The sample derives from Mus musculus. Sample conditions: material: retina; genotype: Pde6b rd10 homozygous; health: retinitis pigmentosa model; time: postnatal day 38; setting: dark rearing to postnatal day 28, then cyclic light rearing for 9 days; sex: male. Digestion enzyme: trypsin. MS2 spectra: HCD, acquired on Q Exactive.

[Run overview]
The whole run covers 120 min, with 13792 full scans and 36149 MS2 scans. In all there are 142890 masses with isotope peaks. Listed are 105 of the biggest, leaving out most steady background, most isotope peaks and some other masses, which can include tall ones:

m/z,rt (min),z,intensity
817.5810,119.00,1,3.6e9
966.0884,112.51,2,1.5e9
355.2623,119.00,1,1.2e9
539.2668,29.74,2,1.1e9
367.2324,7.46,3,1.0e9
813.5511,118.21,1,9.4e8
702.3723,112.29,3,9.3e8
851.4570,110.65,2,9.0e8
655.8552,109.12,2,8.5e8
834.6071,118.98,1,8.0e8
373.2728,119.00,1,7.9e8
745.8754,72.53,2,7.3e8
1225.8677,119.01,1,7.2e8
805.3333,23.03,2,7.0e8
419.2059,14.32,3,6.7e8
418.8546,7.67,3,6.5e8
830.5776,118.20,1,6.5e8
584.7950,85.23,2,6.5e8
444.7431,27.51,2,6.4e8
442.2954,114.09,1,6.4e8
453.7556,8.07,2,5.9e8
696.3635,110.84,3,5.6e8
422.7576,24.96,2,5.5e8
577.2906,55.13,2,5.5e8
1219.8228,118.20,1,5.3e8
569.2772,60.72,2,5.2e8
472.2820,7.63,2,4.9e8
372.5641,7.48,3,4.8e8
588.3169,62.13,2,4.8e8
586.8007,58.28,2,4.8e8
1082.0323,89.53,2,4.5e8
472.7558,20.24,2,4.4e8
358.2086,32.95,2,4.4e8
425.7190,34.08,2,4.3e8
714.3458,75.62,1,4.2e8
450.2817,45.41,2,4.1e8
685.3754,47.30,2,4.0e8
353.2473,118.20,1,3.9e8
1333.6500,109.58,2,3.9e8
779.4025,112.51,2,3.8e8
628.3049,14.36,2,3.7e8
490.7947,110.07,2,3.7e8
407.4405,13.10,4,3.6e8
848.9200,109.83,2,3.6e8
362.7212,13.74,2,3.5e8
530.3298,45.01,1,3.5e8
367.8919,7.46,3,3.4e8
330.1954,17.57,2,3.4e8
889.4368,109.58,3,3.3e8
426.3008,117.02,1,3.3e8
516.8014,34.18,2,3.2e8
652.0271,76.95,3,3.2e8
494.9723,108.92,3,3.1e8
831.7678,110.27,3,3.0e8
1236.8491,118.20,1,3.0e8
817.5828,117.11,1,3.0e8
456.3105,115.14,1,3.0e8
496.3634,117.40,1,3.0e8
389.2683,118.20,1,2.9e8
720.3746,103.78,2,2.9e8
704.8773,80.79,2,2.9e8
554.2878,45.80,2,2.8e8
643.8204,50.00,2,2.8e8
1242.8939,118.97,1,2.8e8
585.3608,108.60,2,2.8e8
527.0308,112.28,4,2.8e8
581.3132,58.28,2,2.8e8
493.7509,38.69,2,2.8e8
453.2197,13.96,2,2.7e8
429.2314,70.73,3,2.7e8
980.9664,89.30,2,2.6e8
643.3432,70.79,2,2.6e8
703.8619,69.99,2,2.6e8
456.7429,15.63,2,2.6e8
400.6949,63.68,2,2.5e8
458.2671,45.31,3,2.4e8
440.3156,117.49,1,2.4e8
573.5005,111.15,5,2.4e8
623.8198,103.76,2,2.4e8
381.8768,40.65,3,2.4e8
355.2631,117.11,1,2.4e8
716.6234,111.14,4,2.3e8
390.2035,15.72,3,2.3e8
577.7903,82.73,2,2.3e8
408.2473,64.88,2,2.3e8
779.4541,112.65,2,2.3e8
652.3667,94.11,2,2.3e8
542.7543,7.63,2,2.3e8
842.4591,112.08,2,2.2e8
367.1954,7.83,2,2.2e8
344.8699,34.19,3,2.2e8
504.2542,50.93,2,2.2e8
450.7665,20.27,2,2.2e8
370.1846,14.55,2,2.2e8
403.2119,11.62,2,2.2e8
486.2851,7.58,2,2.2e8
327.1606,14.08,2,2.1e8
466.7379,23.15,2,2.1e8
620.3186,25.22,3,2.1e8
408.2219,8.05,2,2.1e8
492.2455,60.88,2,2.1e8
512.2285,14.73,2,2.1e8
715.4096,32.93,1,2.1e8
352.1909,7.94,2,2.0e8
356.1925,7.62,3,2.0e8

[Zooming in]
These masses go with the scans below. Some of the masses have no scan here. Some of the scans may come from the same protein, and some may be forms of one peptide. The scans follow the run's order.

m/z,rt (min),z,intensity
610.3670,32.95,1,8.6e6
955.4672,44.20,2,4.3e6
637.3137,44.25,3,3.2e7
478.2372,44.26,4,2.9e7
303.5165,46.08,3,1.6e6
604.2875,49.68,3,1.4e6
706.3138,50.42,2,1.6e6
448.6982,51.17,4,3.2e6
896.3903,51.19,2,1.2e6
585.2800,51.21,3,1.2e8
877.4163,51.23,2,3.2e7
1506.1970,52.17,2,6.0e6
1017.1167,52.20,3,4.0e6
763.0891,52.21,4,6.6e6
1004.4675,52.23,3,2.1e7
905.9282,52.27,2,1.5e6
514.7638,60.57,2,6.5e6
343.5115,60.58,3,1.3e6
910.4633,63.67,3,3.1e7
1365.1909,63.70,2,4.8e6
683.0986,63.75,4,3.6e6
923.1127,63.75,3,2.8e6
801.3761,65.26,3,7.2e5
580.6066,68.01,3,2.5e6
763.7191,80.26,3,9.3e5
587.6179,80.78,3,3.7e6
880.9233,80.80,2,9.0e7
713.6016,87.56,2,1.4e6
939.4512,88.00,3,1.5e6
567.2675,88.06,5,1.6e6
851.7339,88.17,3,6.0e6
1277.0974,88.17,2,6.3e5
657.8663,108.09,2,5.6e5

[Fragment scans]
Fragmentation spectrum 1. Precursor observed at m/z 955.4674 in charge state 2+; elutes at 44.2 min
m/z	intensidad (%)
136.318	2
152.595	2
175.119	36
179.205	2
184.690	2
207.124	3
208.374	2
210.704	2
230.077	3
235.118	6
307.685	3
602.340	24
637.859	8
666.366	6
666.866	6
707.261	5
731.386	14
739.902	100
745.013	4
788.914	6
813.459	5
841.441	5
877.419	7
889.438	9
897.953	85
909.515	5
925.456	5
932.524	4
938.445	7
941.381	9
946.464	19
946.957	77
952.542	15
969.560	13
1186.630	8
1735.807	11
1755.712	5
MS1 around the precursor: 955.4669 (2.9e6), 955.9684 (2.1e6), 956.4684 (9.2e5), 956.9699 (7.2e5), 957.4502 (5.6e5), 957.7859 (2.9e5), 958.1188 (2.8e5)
Matched peaks: 739.90 = y13++ | 897.95 = y16++ | 946.96 = precursor-NH3++ | 175.12 = y1 | 602.34 = y10++ | 946.46 = precursor-H2O++ | 952.54 = y8-NH3 | 731.39 = y13-NH3++ | 969.56 = y8 | 1735.81 = b16 | 941.38 = b9 | 889.44 = y16-NH3++ | 637.86 = y11++ | 1186.63 = y10-NH3 | 666.87 = y12++ M+1 | 235.12 = int. PH | 666.37 = y12++ | 707.26 = b7 | 230.08 = b2 | 207.12 = int. PH-CO
Possible identities:
1. DNSDFGAPHPQVQSVRR [99%]
Protein: Beta-crystallin B2 (Crybb2, P62696)

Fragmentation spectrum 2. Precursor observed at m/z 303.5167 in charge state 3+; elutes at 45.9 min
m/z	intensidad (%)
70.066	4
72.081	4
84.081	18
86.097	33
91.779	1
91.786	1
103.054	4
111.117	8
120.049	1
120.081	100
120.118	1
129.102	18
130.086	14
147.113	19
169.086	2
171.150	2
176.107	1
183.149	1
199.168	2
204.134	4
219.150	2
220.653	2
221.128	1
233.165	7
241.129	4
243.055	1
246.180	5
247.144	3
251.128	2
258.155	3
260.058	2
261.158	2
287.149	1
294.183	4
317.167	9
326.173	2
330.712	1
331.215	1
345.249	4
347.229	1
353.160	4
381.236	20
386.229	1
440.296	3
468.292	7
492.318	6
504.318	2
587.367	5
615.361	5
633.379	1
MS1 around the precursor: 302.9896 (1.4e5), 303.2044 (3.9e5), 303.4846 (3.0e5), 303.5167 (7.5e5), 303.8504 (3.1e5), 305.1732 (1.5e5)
Matched peaks: 120.08 = immonium F | 86.10 = immonium L/I | 381.24 = y6++ | 147.11 = y1 | 84.08 = immonium K-NH3 | 129.10 = y1-H2O | 130.09 = y1-NH3 | 233.17 = int. LF-CO | 468.29 = int. TRPL | 615.36 = b5 | 587.37 = a5 | 294.18 = y2 | 204.13 = y3++ | 70.07 = immonium P | 258.16 = int. TR | 504.32 = y4 | 261.16 = int. LF | 330.71 = y5++ | 221.13 = a2
Possible identities:
1. FTRPLFK [99%]
Protein: Leukotriene A-4 hydrolase (Lta4h, P24527)

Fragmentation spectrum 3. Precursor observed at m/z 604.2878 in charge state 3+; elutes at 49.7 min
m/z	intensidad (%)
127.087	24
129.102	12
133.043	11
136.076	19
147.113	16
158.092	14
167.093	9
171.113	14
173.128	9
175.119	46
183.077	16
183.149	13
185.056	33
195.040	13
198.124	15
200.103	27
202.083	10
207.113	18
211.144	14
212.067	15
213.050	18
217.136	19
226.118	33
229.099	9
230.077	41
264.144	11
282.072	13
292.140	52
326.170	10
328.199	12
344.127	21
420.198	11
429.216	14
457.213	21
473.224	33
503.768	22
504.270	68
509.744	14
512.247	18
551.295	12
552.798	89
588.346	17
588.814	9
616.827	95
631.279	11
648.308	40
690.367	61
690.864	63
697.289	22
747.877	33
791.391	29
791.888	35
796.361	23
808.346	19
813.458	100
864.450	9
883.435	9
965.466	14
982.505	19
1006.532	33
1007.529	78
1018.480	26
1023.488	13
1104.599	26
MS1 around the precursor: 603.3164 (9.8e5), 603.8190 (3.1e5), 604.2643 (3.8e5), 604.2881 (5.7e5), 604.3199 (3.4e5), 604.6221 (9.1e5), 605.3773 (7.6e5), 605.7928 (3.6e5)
Against scan 1, this peptide measures about 99.08 Da lighter. The peaks in common include scan 1's b2 and y1. Shifted by that mass, divided by the ion's charge: that scan's y10++ to 552.80 (y9++ here), y12++ to 616.83 (y11++ here), y13++ to 690.37 (y12++ here).
Matched peaks: 813.46 = y7 | 616.83 = y11++ | 552.80 = y9++ | 1007.53 = y8 | 504.27 = y8++ | 690.86 = y12++ M+1 | 690.37 = y12++ | 292.14 = int. PH[Carbamidomethyl] | 175.12 = y1 | 230.08 = b2 | 791.89 = y14++ M+1 | 747.88 = y13++ | 226.12 = int. PQ | 791.39 = y14++ | 1104.60 = y9 | 213.05 = b2-NH3 | 588.35 = y5 | 212.07 = b2-H2O | 198.12 = int. PQ-CO | 158.09 = y1-NH3 | 420.20 = int. H[Carbamidomethyl]PQ | 264.14 = int. PH[Carbamidomethyl]-CO | 202.08 = a2
Possible identities:
1. DNSDFGAPH[Carbamidomethyl]PQVQSVR [90%]
Protein: Beta-crystallin B2 (Crybb2, P62696)

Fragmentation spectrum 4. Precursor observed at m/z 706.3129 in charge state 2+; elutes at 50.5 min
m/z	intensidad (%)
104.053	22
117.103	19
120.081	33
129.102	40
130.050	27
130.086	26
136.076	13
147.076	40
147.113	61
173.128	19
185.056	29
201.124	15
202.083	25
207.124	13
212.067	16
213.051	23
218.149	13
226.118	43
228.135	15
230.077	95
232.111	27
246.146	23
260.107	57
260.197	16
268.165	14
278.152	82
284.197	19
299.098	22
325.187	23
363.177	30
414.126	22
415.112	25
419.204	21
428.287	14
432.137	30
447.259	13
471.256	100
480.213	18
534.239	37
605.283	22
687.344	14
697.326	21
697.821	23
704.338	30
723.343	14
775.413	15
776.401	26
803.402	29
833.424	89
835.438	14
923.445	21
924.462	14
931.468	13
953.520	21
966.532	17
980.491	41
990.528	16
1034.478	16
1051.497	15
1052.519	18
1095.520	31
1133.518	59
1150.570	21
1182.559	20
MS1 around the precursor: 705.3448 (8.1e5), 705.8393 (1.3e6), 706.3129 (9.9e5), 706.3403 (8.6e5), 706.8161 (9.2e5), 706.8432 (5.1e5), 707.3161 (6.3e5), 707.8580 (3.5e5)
Matched peaks: 471.26 = y4 | 230.08 = b2 | 833.42 = y8 | 226.12 = int. GAP | 980.49 = y9 | 147.08 = y1 | 120.08 = immonium F | 1095.52 = y10 | 432.14 = b4 | 363.18 = int. HPQ | 130.05 = y1-NH3 | 776.40 = y7 | 202.08 = a2 | 415.11 = b4-NH3 | 325.19 = int. PQV | 246.15 = y2 | 213.05 = b2-NH3 | 299.10 = b3-H2O | 414.13 = b4-H2O | 1182.56 = y11 | 212.07 = b2-H2O | 228.14 = y2-H2O
Possible identities:
1. DNSDFGAPHPQVQ [99%]
Protein: Beta-crystallin B2 (Crybb2, P62696)

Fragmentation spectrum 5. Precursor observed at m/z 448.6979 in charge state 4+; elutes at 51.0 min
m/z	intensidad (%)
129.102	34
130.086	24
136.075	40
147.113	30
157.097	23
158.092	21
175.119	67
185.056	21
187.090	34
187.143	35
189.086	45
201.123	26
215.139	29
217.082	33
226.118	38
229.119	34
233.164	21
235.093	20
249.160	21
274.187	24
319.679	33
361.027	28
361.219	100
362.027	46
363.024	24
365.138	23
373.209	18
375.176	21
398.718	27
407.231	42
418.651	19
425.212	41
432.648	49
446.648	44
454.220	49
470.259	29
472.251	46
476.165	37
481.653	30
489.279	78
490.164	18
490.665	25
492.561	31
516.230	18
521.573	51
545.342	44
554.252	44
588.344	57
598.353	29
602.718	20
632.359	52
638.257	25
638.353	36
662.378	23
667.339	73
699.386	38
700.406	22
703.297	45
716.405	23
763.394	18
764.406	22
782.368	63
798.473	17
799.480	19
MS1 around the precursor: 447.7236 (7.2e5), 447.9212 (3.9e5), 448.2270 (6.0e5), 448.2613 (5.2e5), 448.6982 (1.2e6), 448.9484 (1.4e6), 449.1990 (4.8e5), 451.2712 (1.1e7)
Matched peaks: 361.22 = y3 | 489.28 = y4 | 175.12 = y1 | 588.34 = y5 | 521.57 = y14+++ | 472.25 = y4-NH3 | 407.23 = y7++ | 226.12 = int. GAP | 492.56 = y13+++ | 481.65 = b9-NH3++ | 398.72 = y7-NH3++ | 274.19 = y2 | 716.41 = y6 | 158.09 = y1-NH3 | 602.72 = b11++ | 490.16 = b9++
Possible identities:
1. DNSDFGAPHPQVQSVR with a calcium ion in place of two protons (+37.947 Da); the site is not settled [90%]
Protein: Beta-crystallin B2 (Crybb2, P62696)

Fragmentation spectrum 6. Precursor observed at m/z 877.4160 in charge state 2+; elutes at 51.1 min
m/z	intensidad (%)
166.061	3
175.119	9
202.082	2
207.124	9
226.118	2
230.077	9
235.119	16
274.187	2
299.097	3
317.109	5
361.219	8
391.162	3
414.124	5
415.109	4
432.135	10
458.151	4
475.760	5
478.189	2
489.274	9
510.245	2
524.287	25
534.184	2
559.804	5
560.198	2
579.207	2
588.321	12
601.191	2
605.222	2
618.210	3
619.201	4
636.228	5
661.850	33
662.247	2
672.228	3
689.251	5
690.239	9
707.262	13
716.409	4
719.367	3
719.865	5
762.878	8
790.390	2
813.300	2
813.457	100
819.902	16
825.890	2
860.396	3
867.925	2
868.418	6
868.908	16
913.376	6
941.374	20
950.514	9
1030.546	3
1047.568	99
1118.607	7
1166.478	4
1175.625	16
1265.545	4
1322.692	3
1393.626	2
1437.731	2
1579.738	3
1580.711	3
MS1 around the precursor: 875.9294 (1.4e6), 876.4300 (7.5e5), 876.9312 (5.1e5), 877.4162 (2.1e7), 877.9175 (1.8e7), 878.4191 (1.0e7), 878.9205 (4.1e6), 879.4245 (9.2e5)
Against scan 3, the neutral mass is about 57.02 Da lighter. Recurring here: scan 3's b2, y1 and y7. Moved by the same mass, divided by the ion's charge: scan 3's y8 to 950.51, y8++ to 475.76, y9 to 1047.57, y9++ to 524.29, y11++ to 588.32.
Matched peaks: 813.46 = y7 | 1047.57 = y9 | 661.85 = y12++ | 524.29 = y9++ | 941.37 = b9 | 1175.63 = y11 | 235.12 = int. PH | 819.90 = y15++ | 868.91 = precursor-NH3++ | 707.26 = b7 | 588.32 = y11++ | 432.14 = b4 | 175.12 = y1 | 489.27 = y4 | 690.24 = b7-NH3 | 950.51 = y8 | 207.12 = int. PH-CO | 230.08 = b2 | 762.88 = y14++ | 361.22 = y3 | 1118.61 = y10 | 868.42 = precursor-H2O++ | 913.38 = a9 | 414.12 = b4-H2O | 559.80 = y10++ | 689.25 = b7-H2O | 636.23 = b6 | 317.11 = b3 | 475.76 = y8++ | 719.87 = y13++ M+1 | 1265.55 = b12 | 1166.48 = b11 | 415.11 = b4-NH3 | 716.41 = y6 | 619.20 = b6-NH3 | 719.37 = y13++ | 1030.55 = y9-NH3 | 1322.69 = y12 | 391.16 = int. DFGA | 299.10 = b3-H2O | 618.21 = b6-H2O | 226.12 = int. PQ | 274.19 = y2 | 1437.73 = y13 | 1393.63 = b13 | 579.21 = b5 | 202.08 = a2
Possible identities:
1. DNSDFGAPHPQVQSVR [99%]
Protein: Beta-crystallin B2 (Crybb2, P62696)

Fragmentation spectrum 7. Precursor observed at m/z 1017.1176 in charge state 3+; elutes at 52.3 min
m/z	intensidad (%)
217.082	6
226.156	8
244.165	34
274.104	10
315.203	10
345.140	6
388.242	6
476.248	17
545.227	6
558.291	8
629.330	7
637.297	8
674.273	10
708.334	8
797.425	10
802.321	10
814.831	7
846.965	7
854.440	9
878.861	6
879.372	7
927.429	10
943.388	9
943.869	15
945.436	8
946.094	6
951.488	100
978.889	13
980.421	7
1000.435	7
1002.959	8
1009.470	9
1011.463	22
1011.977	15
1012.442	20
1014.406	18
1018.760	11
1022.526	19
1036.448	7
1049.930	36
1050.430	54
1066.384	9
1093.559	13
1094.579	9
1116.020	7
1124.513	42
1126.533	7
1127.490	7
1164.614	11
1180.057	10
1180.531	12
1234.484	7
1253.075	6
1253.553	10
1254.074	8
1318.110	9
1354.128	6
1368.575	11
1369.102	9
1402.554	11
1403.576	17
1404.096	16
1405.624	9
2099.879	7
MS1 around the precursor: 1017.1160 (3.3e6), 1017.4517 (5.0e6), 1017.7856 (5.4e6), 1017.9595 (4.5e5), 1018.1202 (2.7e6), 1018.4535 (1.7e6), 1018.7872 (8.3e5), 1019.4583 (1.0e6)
Matched peaks: 951.49 = y11 | 1124.51 = y24++ | 244.17 = y2 | 1011.46 = precursor-NH3+++ | 1022.53 = y12 | 476.25 = y11++ | 1093.56 = y13 | 1402.55 = b14 | 1164.61 = y14 | 315.20 = y3 | 802.32 = b8 | 797.43 = y9 | 274.10 = b3 | 1180.06 = y25-NH3++ | 674.27 = b7 | 1066.38 = b10 | 854.44 = y10 | 558.29 = y6 | 226.16 = y2-H2O | 1116.02 = y24-NH3++ | 1234.48 = b12 | 629.33 = y7 | 545.23 = b6 | 1253.08 = y26++ | 345.14 = b4 | 217.08 = b2
Possible identities:
1. SEGAAEEQPEPAPAPEQEAAAPGPAAGGEAPK and a potassium ion in place of a proton (+37.956 Da), position not fixed by the fragments [90%]
Protein: Brain acid soluble protein 1 (Basp1, Q91XV3)

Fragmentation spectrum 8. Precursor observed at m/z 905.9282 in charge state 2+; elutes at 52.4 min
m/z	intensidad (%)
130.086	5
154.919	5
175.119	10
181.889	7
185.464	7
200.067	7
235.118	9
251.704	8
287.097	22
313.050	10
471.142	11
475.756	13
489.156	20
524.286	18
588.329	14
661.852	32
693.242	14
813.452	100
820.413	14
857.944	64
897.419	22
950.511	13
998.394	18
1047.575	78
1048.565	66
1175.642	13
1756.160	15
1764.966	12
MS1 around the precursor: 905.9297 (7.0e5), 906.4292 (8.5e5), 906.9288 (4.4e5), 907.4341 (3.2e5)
Compared with scan 6, the neutral mass is about 57.02 Da heavier. Recurring here: scan 6's y1, y7, y8, y8++, y9, y9++, y11 and y12++. Moved by the same mass: scan 6's b2 to 287.10, b4 to 489.16, b6 to 693.24, b9 to 998.39.
Matched peaks: 813.45 = y7 | 1047.58 = y9 | 661.85 = y12++ | 287.10 = b2 | 897.42 = precursor-NH3++ | 489.16 = b4 | 998.39 = b9 | 524.29 = y9++ | 693.24 = b6 | 475.76 = y8++ | 950.51 = y8 | 1175.64 = y11 | 471.14 = b4-H2O | 175.12 = y1 | 235.12 = int. PH
Possible identities:
1. [Carbamidomethyl]-DNSDFGAPHPQVQSVR [70%]
2. something else [30%]
Protein: Beta-crystallin B2 (Crybb2, P62696), if the peptide is right

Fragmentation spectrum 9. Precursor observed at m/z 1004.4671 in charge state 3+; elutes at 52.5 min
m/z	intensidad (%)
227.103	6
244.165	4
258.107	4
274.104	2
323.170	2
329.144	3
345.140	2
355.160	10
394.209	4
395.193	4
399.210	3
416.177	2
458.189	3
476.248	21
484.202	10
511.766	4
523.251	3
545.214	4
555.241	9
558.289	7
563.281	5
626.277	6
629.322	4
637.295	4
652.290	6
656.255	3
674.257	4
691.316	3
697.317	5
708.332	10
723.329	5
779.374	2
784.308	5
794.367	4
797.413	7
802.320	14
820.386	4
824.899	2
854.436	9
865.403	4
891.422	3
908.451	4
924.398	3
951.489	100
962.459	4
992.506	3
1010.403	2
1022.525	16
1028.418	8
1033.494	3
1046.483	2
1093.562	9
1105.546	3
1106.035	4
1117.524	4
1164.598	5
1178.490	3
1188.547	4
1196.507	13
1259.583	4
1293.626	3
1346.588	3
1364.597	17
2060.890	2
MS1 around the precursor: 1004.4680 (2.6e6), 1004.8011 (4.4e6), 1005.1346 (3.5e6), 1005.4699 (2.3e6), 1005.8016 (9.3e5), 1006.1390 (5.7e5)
Compared with scan 7, the neutral mass is about 37.95 Da lighter. The peaks in common include that scan's y7, y9, y10, y11, y11++, y12, y13 and y14. Moved by the same mass, divided by the ion's charge: that scan's b10 to 1028.42, b12 to 1196.51, b14 to 1364.60, y24++ to 1105.55.
Matched peaks: 951.49 = y11 | 476.25 = y11++ | 1364.60 = b14 | 1022.53 = y12 | 802.32 = b8 | 1196.51 = b12 | 355.16 = int. EQP | 484.20 = int. EEQP | 1093.56 = y13 | 854.44 = y10 | 555.24 = int. PEQEA | 1028.42 = b10 | 797.41 = y9 | 558.29 = y6 | 227.10 = int. PE | 626.28 = int. PEQEAA | 652.29 = int. PAPEQE | 1164.60 = y14 | 563.28 = int. PEPAPA | 784.31 = b8-H2O | 244.17 = y2 | 674.26 = b7 | 511.77 = y12++ | 908.45 = y20++ | 395.19 = int. PEPA | 258.11 = int. EQ | 629.32 = y7 | 394.21 = int. PGPAA | 545.21 = b6 | 1178.49 = b12-H2O | 329.14 = int. QEA | 523.25 = int. PAPEQ | 399.21 = y9++ | 1346.59 = b14-H2O | 1105.55 = y24++ | 656.26 = b7-H2O | 458.19 = int. AEEQ | 345.14 = b4 | 323.17 = int. APGP | 416.18 = b5 | 274.10 = b3 | 1010.40 = b10-H2O | 2060.89 = b21
Possible identities:
1. SEGAAEEQPEPAPAPEQEAAAPGPAAGGEAPK [99%]
Protein: Brain acid soluble protein 1 (Basp1, Q91XV3)

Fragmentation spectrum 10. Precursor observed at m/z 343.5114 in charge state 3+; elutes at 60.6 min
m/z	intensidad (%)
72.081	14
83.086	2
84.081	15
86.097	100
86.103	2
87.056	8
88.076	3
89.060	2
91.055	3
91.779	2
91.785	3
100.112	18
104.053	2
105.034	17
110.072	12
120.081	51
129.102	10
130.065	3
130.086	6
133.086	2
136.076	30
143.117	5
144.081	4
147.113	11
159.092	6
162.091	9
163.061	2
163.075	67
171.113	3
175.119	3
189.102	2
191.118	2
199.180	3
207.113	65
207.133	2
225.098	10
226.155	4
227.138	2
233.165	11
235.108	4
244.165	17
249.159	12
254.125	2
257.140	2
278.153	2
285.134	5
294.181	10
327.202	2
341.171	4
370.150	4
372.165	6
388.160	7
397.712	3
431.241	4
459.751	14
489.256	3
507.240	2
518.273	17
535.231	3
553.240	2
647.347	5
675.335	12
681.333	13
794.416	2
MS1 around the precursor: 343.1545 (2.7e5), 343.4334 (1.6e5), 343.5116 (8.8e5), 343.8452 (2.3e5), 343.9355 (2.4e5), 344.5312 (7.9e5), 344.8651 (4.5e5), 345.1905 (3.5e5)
Matched peaks: 86.10 = immonium L/I | 207.11 = a2 | 120.08 = immonium F | 136.08 = immonium Y | 518.27 = y4 | 84.08 = immonium K-NH3 | 681.33 = y5 | 110.07 = immonium H | 147.11 = y1 | 225.10 = int. SH | 129.10 = y1-H2O | 294.18 = y2 | 388.16 = int. YSH | 130.09 = y1-NH3 | 372.17 = int. SHF | 285.13 = int. HF | 341.17 = y5++ | 235.11 = b2 | 370.15 = int. YSH-H2O | 431.24 = y3 | 397.71 = y6++ | 535.23 = int. YSHF | 257.14 = int. HF-CO | 794.42 = y6
Possible identities:
1. SFLYSHFK [99%]
Protein: Leukotriene A-4 hydrolase (Lta4h, P24527)

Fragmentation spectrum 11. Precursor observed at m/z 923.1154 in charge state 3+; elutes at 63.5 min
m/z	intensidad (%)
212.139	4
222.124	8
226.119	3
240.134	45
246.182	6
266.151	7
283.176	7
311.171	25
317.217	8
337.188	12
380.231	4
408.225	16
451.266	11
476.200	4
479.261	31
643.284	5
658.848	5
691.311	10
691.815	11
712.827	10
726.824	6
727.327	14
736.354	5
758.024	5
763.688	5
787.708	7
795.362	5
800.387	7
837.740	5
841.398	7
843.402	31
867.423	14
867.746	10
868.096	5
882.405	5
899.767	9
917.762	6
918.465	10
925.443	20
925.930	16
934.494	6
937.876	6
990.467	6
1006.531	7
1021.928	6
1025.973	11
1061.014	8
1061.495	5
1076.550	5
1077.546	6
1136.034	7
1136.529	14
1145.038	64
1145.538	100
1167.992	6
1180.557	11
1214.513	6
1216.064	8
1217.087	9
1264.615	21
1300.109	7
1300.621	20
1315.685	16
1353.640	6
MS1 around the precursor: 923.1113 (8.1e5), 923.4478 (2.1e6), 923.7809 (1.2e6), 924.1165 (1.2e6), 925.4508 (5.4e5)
Matched peaks: 1145.54 = y24++ M+1 | 1145.04 = y24++ | 240.13 = b3 | 843.40 = y27+++ | 479.26 = b6 | 311.17 = int. APAA | 1264.62 = y27++ | 925.44 = y19++ | 1300.62 = y28++ M+1 | 408.23 = b5 | 1315.69 = y14 | 1136.53 = y24-NH3++ | 337.19 = b4 | 1180.56 = y25++ | 451.27 = a6 | 918.47 = b11 | 222.12 = b3-H2O | 317.22 = y3 | 1061.01 = y22++ | 1216.06 = y26++ | 266.15 = int. PAP | 1136.03 = y24-H2O++ | 1300.11 = y28++ | 934.49 = y9 | 1077.55 = y11 M+1 | 246.18 = y2 | 1076.55 = y11 | 380.23 = a5 | 212.14 = a3 | 226.12 = int. PQ
Possible identities:
1. APAPAAPAAAEPQAEAPAAAASSEQSVAVK with a potassium ion in place of a proton (+37.956 Da) (unlocalised) [40%]
2. something else [60%]
Protein: Brain acid soluble protein 1 (Basp1, Q91XV3), if the peptide is right

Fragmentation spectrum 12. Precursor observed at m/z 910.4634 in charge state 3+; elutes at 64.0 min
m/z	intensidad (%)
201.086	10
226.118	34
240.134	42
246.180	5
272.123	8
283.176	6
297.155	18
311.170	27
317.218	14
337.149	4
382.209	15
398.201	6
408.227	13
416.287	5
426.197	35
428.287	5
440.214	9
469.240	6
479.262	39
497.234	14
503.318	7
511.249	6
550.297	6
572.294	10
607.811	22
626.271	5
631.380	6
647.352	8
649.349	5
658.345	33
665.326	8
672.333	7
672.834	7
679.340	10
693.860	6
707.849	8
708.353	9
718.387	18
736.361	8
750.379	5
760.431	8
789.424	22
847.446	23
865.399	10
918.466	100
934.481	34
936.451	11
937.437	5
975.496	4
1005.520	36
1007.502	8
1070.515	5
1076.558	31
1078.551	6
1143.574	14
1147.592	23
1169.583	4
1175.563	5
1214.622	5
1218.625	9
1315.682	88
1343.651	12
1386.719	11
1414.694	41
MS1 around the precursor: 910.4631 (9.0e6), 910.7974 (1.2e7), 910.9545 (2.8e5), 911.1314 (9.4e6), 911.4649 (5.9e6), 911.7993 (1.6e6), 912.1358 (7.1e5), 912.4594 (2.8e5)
Matched peaks: 918.47 = b11 | 1315.68 = y14 | 240.13 = b3 | 1414.69 = b16 | 479.26 = b6 | 1005.52 = y10 | 426.20 = int. AEPQ | 934.48 = y9 | 226.12 = int. PQ | 658.35 = y14++ | 1076.56 = y11 | 311.17 = int. APAA | 1147.59 = y12 | 847.45 = y8 | 789.42 = b10 | 297.16 = int. PQA | 718.39 = b9 | 382.21 = int. PAAAA | 317.22 = y3 | 497.23 = int. PQAEA | 1143.57 = b13 | 408.23 = b5 | 1343.65 = b15 | 1386.72 = y15 | 201.09 = int. AE | 440.21 = int. PAAAE | 1218.63 = y13 | 647.35 = b8 | 272.12 = int. AAE | 503.32 = y5 | 469.24 = int. PAAAAS | 693.86 = y15++ | 631.38 = y6 | 1214.62 = b14 | 246.18 = y2 | 416.29 = y4
Possible identities:
1. APAPAAPAAAEPQAEAPAAAASSEQSVAVK [98%]
Protein: Brain acid soluble protein 1 (Basp1, Q91XV3)

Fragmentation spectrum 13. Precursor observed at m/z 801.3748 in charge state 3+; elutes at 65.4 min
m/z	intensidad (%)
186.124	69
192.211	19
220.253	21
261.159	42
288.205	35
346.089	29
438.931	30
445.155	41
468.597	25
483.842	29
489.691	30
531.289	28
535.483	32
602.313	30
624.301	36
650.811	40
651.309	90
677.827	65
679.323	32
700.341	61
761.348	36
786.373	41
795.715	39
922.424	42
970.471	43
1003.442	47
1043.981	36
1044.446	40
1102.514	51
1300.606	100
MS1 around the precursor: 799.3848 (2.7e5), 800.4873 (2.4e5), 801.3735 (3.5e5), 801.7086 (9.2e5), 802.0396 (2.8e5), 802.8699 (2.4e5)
Matched peaks: 1300.61 = y11 | 186.12 = b1 | 700.34 = y12++ | 1102.51 = b9 | 1003.44 = b8 | 922.42 = y16++ | 445.16 = int. VDDD | 650.81 = y11++ | 761.35 = y6 | 624.30 = y5 | 346.09 = int. DDD
Possible identities:
1. [Carbamidomethyl]-KMEIVDDDVPSFHAHGYQEK [35%]
2. something else [65%]
Protein: Beta-crystallin B2 (Crybb2, P62696), if the peptide is right

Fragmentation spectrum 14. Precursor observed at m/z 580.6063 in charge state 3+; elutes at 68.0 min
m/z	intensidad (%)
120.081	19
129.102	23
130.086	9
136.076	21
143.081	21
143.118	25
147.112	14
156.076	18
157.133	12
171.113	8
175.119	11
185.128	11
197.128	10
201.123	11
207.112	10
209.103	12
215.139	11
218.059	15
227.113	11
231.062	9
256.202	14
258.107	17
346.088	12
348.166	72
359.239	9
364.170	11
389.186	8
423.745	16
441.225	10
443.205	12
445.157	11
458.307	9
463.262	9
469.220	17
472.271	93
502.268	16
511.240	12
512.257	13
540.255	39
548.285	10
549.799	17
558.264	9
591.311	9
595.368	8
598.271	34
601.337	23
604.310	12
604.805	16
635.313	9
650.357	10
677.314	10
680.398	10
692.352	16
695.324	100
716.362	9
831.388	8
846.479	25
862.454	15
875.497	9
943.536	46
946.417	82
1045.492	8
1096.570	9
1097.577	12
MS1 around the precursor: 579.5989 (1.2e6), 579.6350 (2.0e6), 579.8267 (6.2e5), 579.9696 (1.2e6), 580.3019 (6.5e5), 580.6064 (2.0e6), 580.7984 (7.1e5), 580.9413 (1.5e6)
Matched peaks: 695.32 = y6 | 946.42 = b8 | 348.17 = y6++ | 540.26 = int. PSFHA | 598.27 = y5 | 601.34 = b5 | 120.08 = immonium F | 156.08 = y1 | 469.22 = int. PSFH | 502.27 = b4 | 443.21 = int. SFHA | 511.24 = y4 | 346.09 = int. DDD | 209.10 = y2-H2O | 227.11 = y2 | 445.16 = int. VDDD | 364.17 = y3 | 677.31 = y6-H2O | 716.36 = b6 | 389.19 = b3 | 1045.49 = b9 | 831.39 = b7
Possible identities:
1. KMEIVDDDVPSFHAH [99%]
Protein: Beta-crystallin B2 (Crybb2, P62696)

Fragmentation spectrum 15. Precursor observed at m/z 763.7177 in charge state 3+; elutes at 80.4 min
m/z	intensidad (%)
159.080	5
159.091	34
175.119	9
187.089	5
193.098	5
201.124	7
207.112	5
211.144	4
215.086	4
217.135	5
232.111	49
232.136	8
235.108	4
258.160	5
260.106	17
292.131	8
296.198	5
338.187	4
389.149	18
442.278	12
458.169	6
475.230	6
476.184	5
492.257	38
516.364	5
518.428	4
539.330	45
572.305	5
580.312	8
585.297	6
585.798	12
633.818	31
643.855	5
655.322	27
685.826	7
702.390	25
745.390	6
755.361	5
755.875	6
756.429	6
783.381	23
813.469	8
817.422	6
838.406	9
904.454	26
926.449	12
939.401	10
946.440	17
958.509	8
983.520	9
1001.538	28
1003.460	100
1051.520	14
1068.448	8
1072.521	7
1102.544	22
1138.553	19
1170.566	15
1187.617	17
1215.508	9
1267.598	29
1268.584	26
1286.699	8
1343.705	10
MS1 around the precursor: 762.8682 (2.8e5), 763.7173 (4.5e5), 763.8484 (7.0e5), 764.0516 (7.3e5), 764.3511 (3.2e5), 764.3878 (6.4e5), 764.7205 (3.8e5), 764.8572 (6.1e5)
Matched peaks: 1003.46 = y8 | 492.26 = y4 | 159.09 = immonium W | 1001.54 = b10 | 655.32 = y5 | 783.38 = y6 | 1102.54 = y9 | 1187.62 = b11 | 946.44 = y7 | 585.80 = b11-NH3++ | 442.28 = int. SVRV | 1343.71 = b13 | 175.12 = y1 | 983.52 = b10-H2O | 1286.70 = b12 | 292.13 = int. YQ | 756.43 = b7 | 745.39 = b14-NH3++ | 475.23 = y4-NH3 | 585.30 = b11-H2O++ | 643.86 = b12++ | 338.19 = y2
Possible identities:
1. VSSVRVQSGTWVGYQYPGYR [99%]
Protein: Beta-crystallin B2 (Crybb2, P62696)

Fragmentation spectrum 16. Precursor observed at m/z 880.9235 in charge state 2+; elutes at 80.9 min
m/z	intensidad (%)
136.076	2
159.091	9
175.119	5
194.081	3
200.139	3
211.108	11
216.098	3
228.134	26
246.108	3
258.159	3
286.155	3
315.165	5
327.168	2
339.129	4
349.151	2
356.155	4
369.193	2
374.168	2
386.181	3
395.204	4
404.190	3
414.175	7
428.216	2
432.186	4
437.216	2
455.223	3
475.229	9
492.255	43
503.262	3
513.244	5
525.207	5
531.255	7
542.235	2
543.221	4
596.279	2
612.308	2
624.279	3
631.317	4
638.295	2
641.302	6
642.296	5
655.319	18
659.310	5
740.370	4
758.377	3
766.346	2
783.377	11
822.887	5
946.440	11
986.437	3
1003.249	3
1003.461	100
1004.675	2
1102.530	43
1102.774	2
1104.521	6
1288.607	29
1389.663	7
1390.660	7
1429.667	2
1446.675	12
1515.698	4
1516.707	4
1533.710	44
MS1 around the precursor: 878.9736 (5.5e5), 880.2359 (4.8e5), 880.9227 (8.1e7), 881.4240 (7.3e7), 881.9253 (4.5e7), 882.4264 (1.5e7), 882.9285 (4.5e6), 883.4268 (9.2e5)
Against scan 15, the neutral mass is about 528.30 Da lighter. Shared peaks include that scan's y1, y4, y5, y6, y7, y8 and y9. Shifted by that mass: that scan's b7 to 228.13 (b2 here), b11 to 659.31 (b6 here).
Matched peaks: 1003.46 = y8 | 1533.71 = y13 | 492.26 = y4 | 1102.53 = y9 | 1288.61 = y10 | 228.13 = b2 | 655.32 = y5 | 1446.68 = y12 | 211.11 = b2-NH3 | 946.44 = y7 | 783.38 = y6 | 159.09 = immonium W | 475.23 = y4-NH3 | 1390.66 = y11 M+1 | 1389.66 = y11 | 641.30 = b6-H2O | 175.12 = y1 | 659.31 = b6 | 315.17 = b3 | 395.20 = y3 | 1516.71 = y13-H2O M+1 | 740.37 = b7-H2O | 631.32 = a6 | 1515.70 = y13-H2O | 432.19 = int. SGTW | 986.44 = y8-NH3 | 286.16 = int. WV | 758.38 = b7 | 246.11 = int. SGT | 455.22 = b5-H2O | 216.10 = int. QS | 258.16 = int. WV-CO | 200.14 = a2 | 766.35 = y6-NH3 | 374.17 = int. QSGT | 349.15 = int. GYQ | 638.30 = y5-NH3 | 136.08 = immonium Y
Possible identities:
1. VQSGTWVGYQYPGYR [99%]
Protein: Beta-crystallin B2 (Crybb2, P62696)

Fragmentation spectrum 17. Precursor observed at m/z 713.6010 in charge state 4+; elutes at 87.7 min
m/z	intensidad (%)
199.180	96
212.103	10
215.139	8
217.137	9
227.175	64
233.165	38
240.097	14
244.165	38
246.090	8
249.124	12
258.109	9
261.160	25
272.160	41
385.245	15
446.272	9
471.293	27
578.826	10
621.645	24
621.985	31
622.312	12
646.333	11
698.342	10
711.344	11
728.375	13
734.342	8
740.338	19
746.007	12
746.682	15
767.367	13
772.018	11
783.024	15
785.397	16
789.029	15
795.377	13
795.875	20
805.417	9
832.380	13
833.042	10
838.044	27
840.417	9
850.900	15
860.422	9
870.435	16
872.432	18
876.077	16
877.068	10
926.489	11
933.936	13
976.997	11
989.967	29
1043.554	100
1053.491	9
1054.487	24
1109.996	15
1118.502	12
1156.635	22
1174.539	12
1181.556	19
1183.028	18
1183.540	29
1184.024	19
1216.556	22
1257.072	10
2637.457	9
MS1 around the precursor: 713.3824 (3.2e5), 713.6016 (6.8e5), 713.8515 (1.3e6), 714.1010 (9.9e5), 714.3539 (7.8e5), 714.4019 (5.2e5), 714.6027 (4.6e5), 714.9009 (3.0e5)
Matched peaks: 199.18 = a2 | 227.18 = b2 | 1183.54 = y20++ M+1 | 989.97 = y17++ | 471.29 = y4 | 838.04 = y21+++ | 1054.49 = y18++ | 795.88 = y14++ M+1 | 1183.03 = y20++ | 872.43 = y8 | 785.40 = y7 | 789.03 = y20+++ | 1110.00 = y19-NH3++ | 850.90 = y15-NH3++ | 728.38 = y6 | 933.94 = b15++ | 795.38 = y14++ | 746.01 = y19+++ | 1118.50 = y19++ | 1174.54 = y20-NH3++ | 711.34 = y6-NH3 | 698.34 = y12++ | 1053.49 = b18-H2O++ | 860.42 = b14-H2O++
Possible identities:
1. IIIFEQENFQGHSH[Carbamidomethyl]ELSGPC[Carbamidomethyl]PNLK [55%]
2. IIIFEQENFQGHSHE[Carbamidomethyl]LSGPC[Carbamidomethyl]PNLK [10%]
3. IIIFEQENFQGH[Carbamidomethyl]SHELSGPC[Carbamidomethyl]PNLK [5%]
4. something else [30%]
The fragments leave the site open.
Protein: Beta-crystallin B2 (Crybb2, P62696), if the peptide is right

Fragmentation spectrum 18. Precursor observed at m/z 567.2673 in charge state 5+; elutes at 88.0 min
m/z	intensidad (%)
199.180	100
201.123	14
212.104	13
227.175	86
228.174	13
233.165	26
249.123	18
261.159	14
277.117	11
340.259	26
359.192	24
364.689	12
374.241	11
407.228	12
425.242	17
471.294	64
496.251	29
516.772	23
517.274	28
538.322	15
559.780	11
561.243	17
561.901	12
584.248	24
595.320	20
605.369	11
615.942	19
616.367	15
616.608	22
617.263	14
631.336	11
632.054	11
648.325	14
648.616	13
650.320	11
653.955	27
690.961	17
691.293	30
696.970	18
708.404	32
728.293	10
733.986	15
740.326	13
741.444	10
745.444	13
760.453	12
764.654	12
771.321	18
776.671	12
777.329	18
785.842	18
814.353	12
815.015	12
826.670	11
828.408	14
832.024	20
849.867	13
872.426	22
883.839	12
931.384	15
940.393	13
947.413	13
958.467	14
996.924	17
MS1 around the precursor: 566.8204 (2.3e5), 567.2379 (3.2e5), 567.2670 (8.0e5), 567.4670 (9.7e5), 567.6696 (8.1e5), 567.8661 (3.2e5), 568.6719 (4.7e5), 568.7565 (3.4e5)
Matched peaks: 199.18 = a2 | 227.18 = b2 | 471.29 = y4 | 653.96 = y17+++ | 340.26 = b3 | 872.43 = y8 | 616.61 = b15+++ | 615.94 = y16+++ | 696.97 = y18+++ | 785.84 = y14++ | 777.33 = y14-NH3++ | 616.37 = b5 | 849.87 = y15++ | 364.69 = y6++ | 374.24 = y3 | 631.34 = y5
Possible identities:
1. IIIFEQENFQGHSHELSGPC[Carbamidomethyl]PNLK, carrying a calcium ion in place of two protons (+37.947 Da) at an undetermined site [90%]
Protein: Beta-crystallin B2 (Crybb2, P62696)

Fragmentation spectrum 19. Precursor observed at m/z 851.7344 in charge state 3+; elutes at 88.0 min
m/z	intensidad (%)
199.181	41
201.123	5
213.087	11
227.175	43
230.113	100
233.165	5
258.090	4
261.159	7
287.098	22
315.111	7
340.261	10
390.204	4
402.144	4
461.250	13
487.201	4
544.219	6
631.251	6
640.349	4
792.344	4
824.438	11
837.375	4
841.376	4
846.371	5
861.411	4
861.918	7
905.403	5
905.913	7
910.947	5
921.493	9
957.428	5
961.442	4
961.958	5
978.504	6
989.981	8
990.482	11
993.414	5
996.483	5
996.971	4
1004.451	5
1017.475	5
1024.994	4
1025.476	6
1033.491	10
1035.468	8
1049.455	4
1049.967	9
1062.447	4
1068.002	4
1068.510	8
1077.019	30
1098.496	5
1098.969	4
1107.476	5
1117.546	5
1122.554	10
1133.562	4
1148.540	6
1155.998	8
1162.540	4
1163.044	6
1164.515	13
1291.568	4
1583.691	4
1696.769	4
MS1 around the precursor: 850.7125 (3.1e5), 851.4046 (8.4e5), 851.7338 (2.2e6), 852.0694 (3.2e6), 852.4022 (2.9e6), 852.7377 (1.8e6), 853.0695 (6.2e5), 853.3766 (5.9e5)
Matched peaks: 230.11 = y2 | 227.18 = b2 | 199.18 = a2 | 213.09 = y2-NH3 | 340.26 = b3 | 315.11 = int. GPC[Carbamidomethyl] | 261.16 = int. IF | 1025.48 = b18-NH3++ | 631.25 = y6 | 544.22 = y5 | 1163.04 = b20++ M+1 | 233.17 = int. IF-CO | 1107.48 = y19++ | 1117.55 = b9-NH3 | 201.12 = int. LS | 961.96 = b16++ | 996.48 = b17-H2O++ | 993.41 = y9-NH3 | 390.20 = int. IFE | 258.09 = int. PC[Carbamidomethyl] | 1291.57 = y12 | 996.97 = b17-NH3++ | 487.20 = y4 | 1098.97 = y19-NH3++ | 1024.99 = b18-H2O++ | 1162.54 = b20++ | 402.14 = int. SGPC[Carbamidomethyl]
Possible identities:
1. IIIFEQENFQGHSHELSGPC[Carbamidomethyl]PN [90%]
Protein: Beta-crystallin B2 (Crybb2, P62696)

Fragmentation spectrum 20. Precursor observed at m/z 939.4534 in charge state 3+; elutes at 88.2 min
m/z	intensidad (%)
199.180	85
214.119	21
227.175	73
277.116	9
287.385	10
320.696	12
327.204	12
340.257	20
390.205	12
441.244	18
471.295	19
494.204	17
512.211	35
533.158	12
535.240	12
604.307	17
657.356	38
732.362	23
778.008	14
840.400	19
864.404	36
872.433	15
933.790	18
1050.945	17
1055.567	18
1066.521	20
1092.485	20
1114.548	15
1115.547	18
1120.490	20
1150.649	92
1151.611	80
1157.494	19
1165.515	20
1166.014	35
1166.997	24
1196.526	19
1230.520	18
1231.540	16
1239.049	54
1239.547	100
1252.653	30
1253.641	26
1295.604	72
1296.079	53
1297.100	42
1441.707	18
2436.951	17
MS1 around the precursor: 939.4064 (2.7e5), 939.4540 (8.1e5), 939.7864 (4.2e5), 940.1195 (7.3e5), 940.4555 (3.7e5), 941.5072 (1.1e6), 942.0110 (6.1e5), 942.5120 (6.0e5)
Matched peaks: 1239.55 = y21++ M+1 | 199.18 = a2 | 227.18 = b2 | 1295.60 = y22++ | 1239.05 = y21++ | 1166.01 = y20++ M+1 | 340.26 = b3 | 1165.52 = y20++ | 471.30 = y4 | 1230.52 = y21-NH3++ | 933.79 = precursor-NH3+++ | 1115.55 = y10 M+1 | 872.43 = y8 | 1114.55 = y10
Possible identities:
1. IIIFEQENFQGHSHELSGPC[Carbamidomethyl]PNLK with a sodium ion in place of a proton (+21.982 Da) (unlocalised) [40%]
2. something else [60%]
Protein: Beta-crystallin B2 (Crybb2, P62696), if the peptide is right

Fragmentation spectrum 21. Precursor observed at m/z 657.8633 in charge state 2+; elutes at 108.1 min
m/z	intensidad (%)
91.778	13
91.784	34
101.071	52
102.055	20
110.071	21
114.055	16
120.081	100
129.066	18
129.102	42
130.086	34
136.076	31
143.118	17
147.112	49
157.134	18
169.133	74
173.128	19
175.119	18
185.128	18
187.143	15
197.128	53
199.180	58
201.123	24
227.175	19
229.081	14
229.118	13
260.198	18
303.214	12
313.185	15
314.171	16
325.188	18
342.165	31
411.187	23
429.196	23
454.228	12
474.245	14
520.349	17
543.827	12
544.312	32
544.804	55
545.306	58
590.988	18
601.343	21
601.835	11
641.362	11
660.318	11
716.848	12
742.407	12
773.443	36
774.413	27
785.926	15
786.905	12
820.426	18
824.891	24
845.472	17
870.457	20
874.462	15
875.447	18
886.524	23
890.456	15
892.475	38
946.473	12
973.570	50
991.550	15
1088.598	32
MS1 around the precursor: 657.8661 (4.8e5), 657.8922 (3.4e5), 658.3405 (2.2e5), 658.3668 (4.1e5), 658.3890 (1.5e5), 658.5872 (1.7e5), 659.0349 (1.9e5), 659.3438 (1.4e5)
Matched peaks: 973.57 = y8 | 147.11 = y1 | 129.10 = y1-H2O | 773.44 = y6 | 130.09 = y1-NH3 | 342.17 = b3 | 411.19 = b4-H2O | 886.52 = y7 | 429.20 = b4 | 601.34 = y10++ | 102.06 = immonium E | 314.17 = a3 | 114.06 = b1 | 229.08 = b2 | 303.21 = y2 | 543.83 = y9++
Possible identities:
1. [Acetyl]-ADLSLDELIRK [90%]
Protein: Polymerase delta-interacting protein 3 (Poldip3, Q8BG81)

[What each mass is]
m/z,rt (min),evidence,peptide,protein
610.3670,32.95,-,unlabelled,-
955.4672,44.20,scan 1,DNSDFGAPHPQVQSVRR,Crybb2
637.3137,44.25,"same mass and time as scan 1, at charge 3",DNSDFGAPHPQVQSVRR,Crybb2
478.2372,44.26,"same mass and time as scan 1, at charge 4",DNSDFGAPHPQVQSVRR,Crybb2
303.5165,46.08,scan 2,FTRPLFK,Lta4h
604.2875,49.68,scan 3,DNSDFGAPH[Carbamidomethyl]PQVQSVR,Crybb2
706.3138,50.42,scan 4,DNSDFGAPHPQVQ,Crybb2
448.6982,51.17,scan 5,DNSDFGAPHPQVQSVR with a calcium ion in place of two protons (+37.947 Da) (unlocalised),Crybb2
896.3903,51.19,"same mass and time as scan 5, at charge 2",DNSDFGAPHPQVQSVR with a calcium ion in place of two protons (+37.947 Da) (unlocalised),Crybb2
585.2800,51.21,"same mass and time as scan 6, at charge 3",DNSDFGAPHPQVQSVR,Crybb2
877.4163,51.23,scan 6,DNSDFGAPHPQVQSVR,Crybb2
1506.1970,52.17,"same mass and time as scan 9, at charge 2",SEGAAEEQPEPAPAPEQEAAAPGPAAGGEAPK,Basp1
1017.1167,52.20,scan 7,"SEGAAEEQPEPAPAPEQEAAAPGPAAGGEAPK, carrying a potassium ion in place of a proton (+37.956 Da) at an undetermined site",Basp1
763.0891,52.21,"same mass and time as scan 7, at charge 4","SEGAAEEQPEPAPAPEQEAAAPGPAAGGEAPK, carrying a potassium ion in place of a proton (+37.956 Da) at an undetermined site",Basp1
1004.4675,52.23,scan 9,SEGAAEEQPEPAPAPEQEAAAPGPAAGGEAPK,Basp1
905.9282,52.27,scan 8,[Carbamidomethyl]-DNSDFGAPHPQVQSVR (uncertain),"Crybb2, if the peptide is right"
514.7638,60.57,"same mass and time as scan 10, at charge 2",SFLYSHFK,Lta4h
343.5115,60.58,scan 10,SFLYSHFK,Lta4h
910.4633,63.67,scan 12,APAPAAPAAAEPQAEAPAAAASSEQSVAVK,Basp1
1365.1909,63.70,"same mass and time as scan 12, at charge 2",APAPAAPAAAEPQAEAPAAAASSEQSVAVK,Basp1
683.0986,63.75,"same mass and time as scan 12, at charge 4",APAPAAPAAAEPQAEAPAAAASSEQSVAVK,Basp1
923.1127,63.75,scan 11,"APAPAAPAAAEPQAEAPAAAASSEQSVAVK plus a potassium ion in place of a proton (+37.956 Da), site not determined (only a guess)","Basp1, if the peptide is right"
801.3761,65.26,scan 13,[Carbamidomethyl]-KMEIVDDDVPSFHAHGYQEK (only a guess),"Crybb2, if the peptide is right"
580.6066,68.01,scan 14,KMEIVDDDVPSFHAH,Crybb2
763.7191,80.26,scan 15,VSSVRVQSGTWVGYQYPGYR,Crybb2
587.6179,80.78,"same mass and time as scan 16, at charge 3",VQSGTWVGYQYPGYR,Crybb2
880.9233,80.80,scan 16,VQSGTWVGYQYPGYR,Crybb2
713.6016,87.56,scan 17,IIIFEQENFQGHSH[Carbamidomethyl]ELSGPC[Carbamidomethyl]PNLK (uncertain),"Crybb2, if the peptide is right"
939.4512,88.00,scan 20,IIIFEQENFQGHSHELSGPC[Carbamidomethyl]PNLK with a sodium ion in place of a proton (+21.982 Da); the site is not settled (only a guess),"Crybb2, if the peptide is right"
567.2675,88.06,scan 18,"IIIFEQENFQGHSHELSGPC[Carbamidomethyl]PNLK plus a calcium ion in place of two protons (+37.947 Da), site not determined",Crybb2
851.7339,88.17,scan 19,IIIFEQENFQGHSHELSGPC[Carbamidomethyl]PN,Crybb2
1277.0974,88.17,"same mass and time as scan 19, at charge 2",IIIFEQENFQGHSHELSGPC[Carbamidomethyl]PN,Crybb2
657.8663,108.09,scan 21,[Acetyl]-ADLSLDELIRK,Poldip3

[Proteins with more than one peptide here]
- Scans 1, 3, 4, 5, 6, 14, 15, 16, 18 and 19: 8 peptides of Beta-crystallin B2 (Crybb2, P62696). These scans cover residues 19-42, 121-135, 141-160 and 173-189 of its 205 residues. Scans 8, 13, 17 and 20 may belong here too.
- Scans 2 and 10: 2 peptides of Leukotriene A-4 hydrolase (Lta4h, P24527). These scans cover residues 427-434 and 567-573 of its 611 residues.
- Scans 7, 9 and 12: 2 peptides of Brain acid soluble protein 1 (Basp1, Q91XV3). These scans cover residues 92-123 and 196-225 of its 226 residues. Scan 11 may belong here too.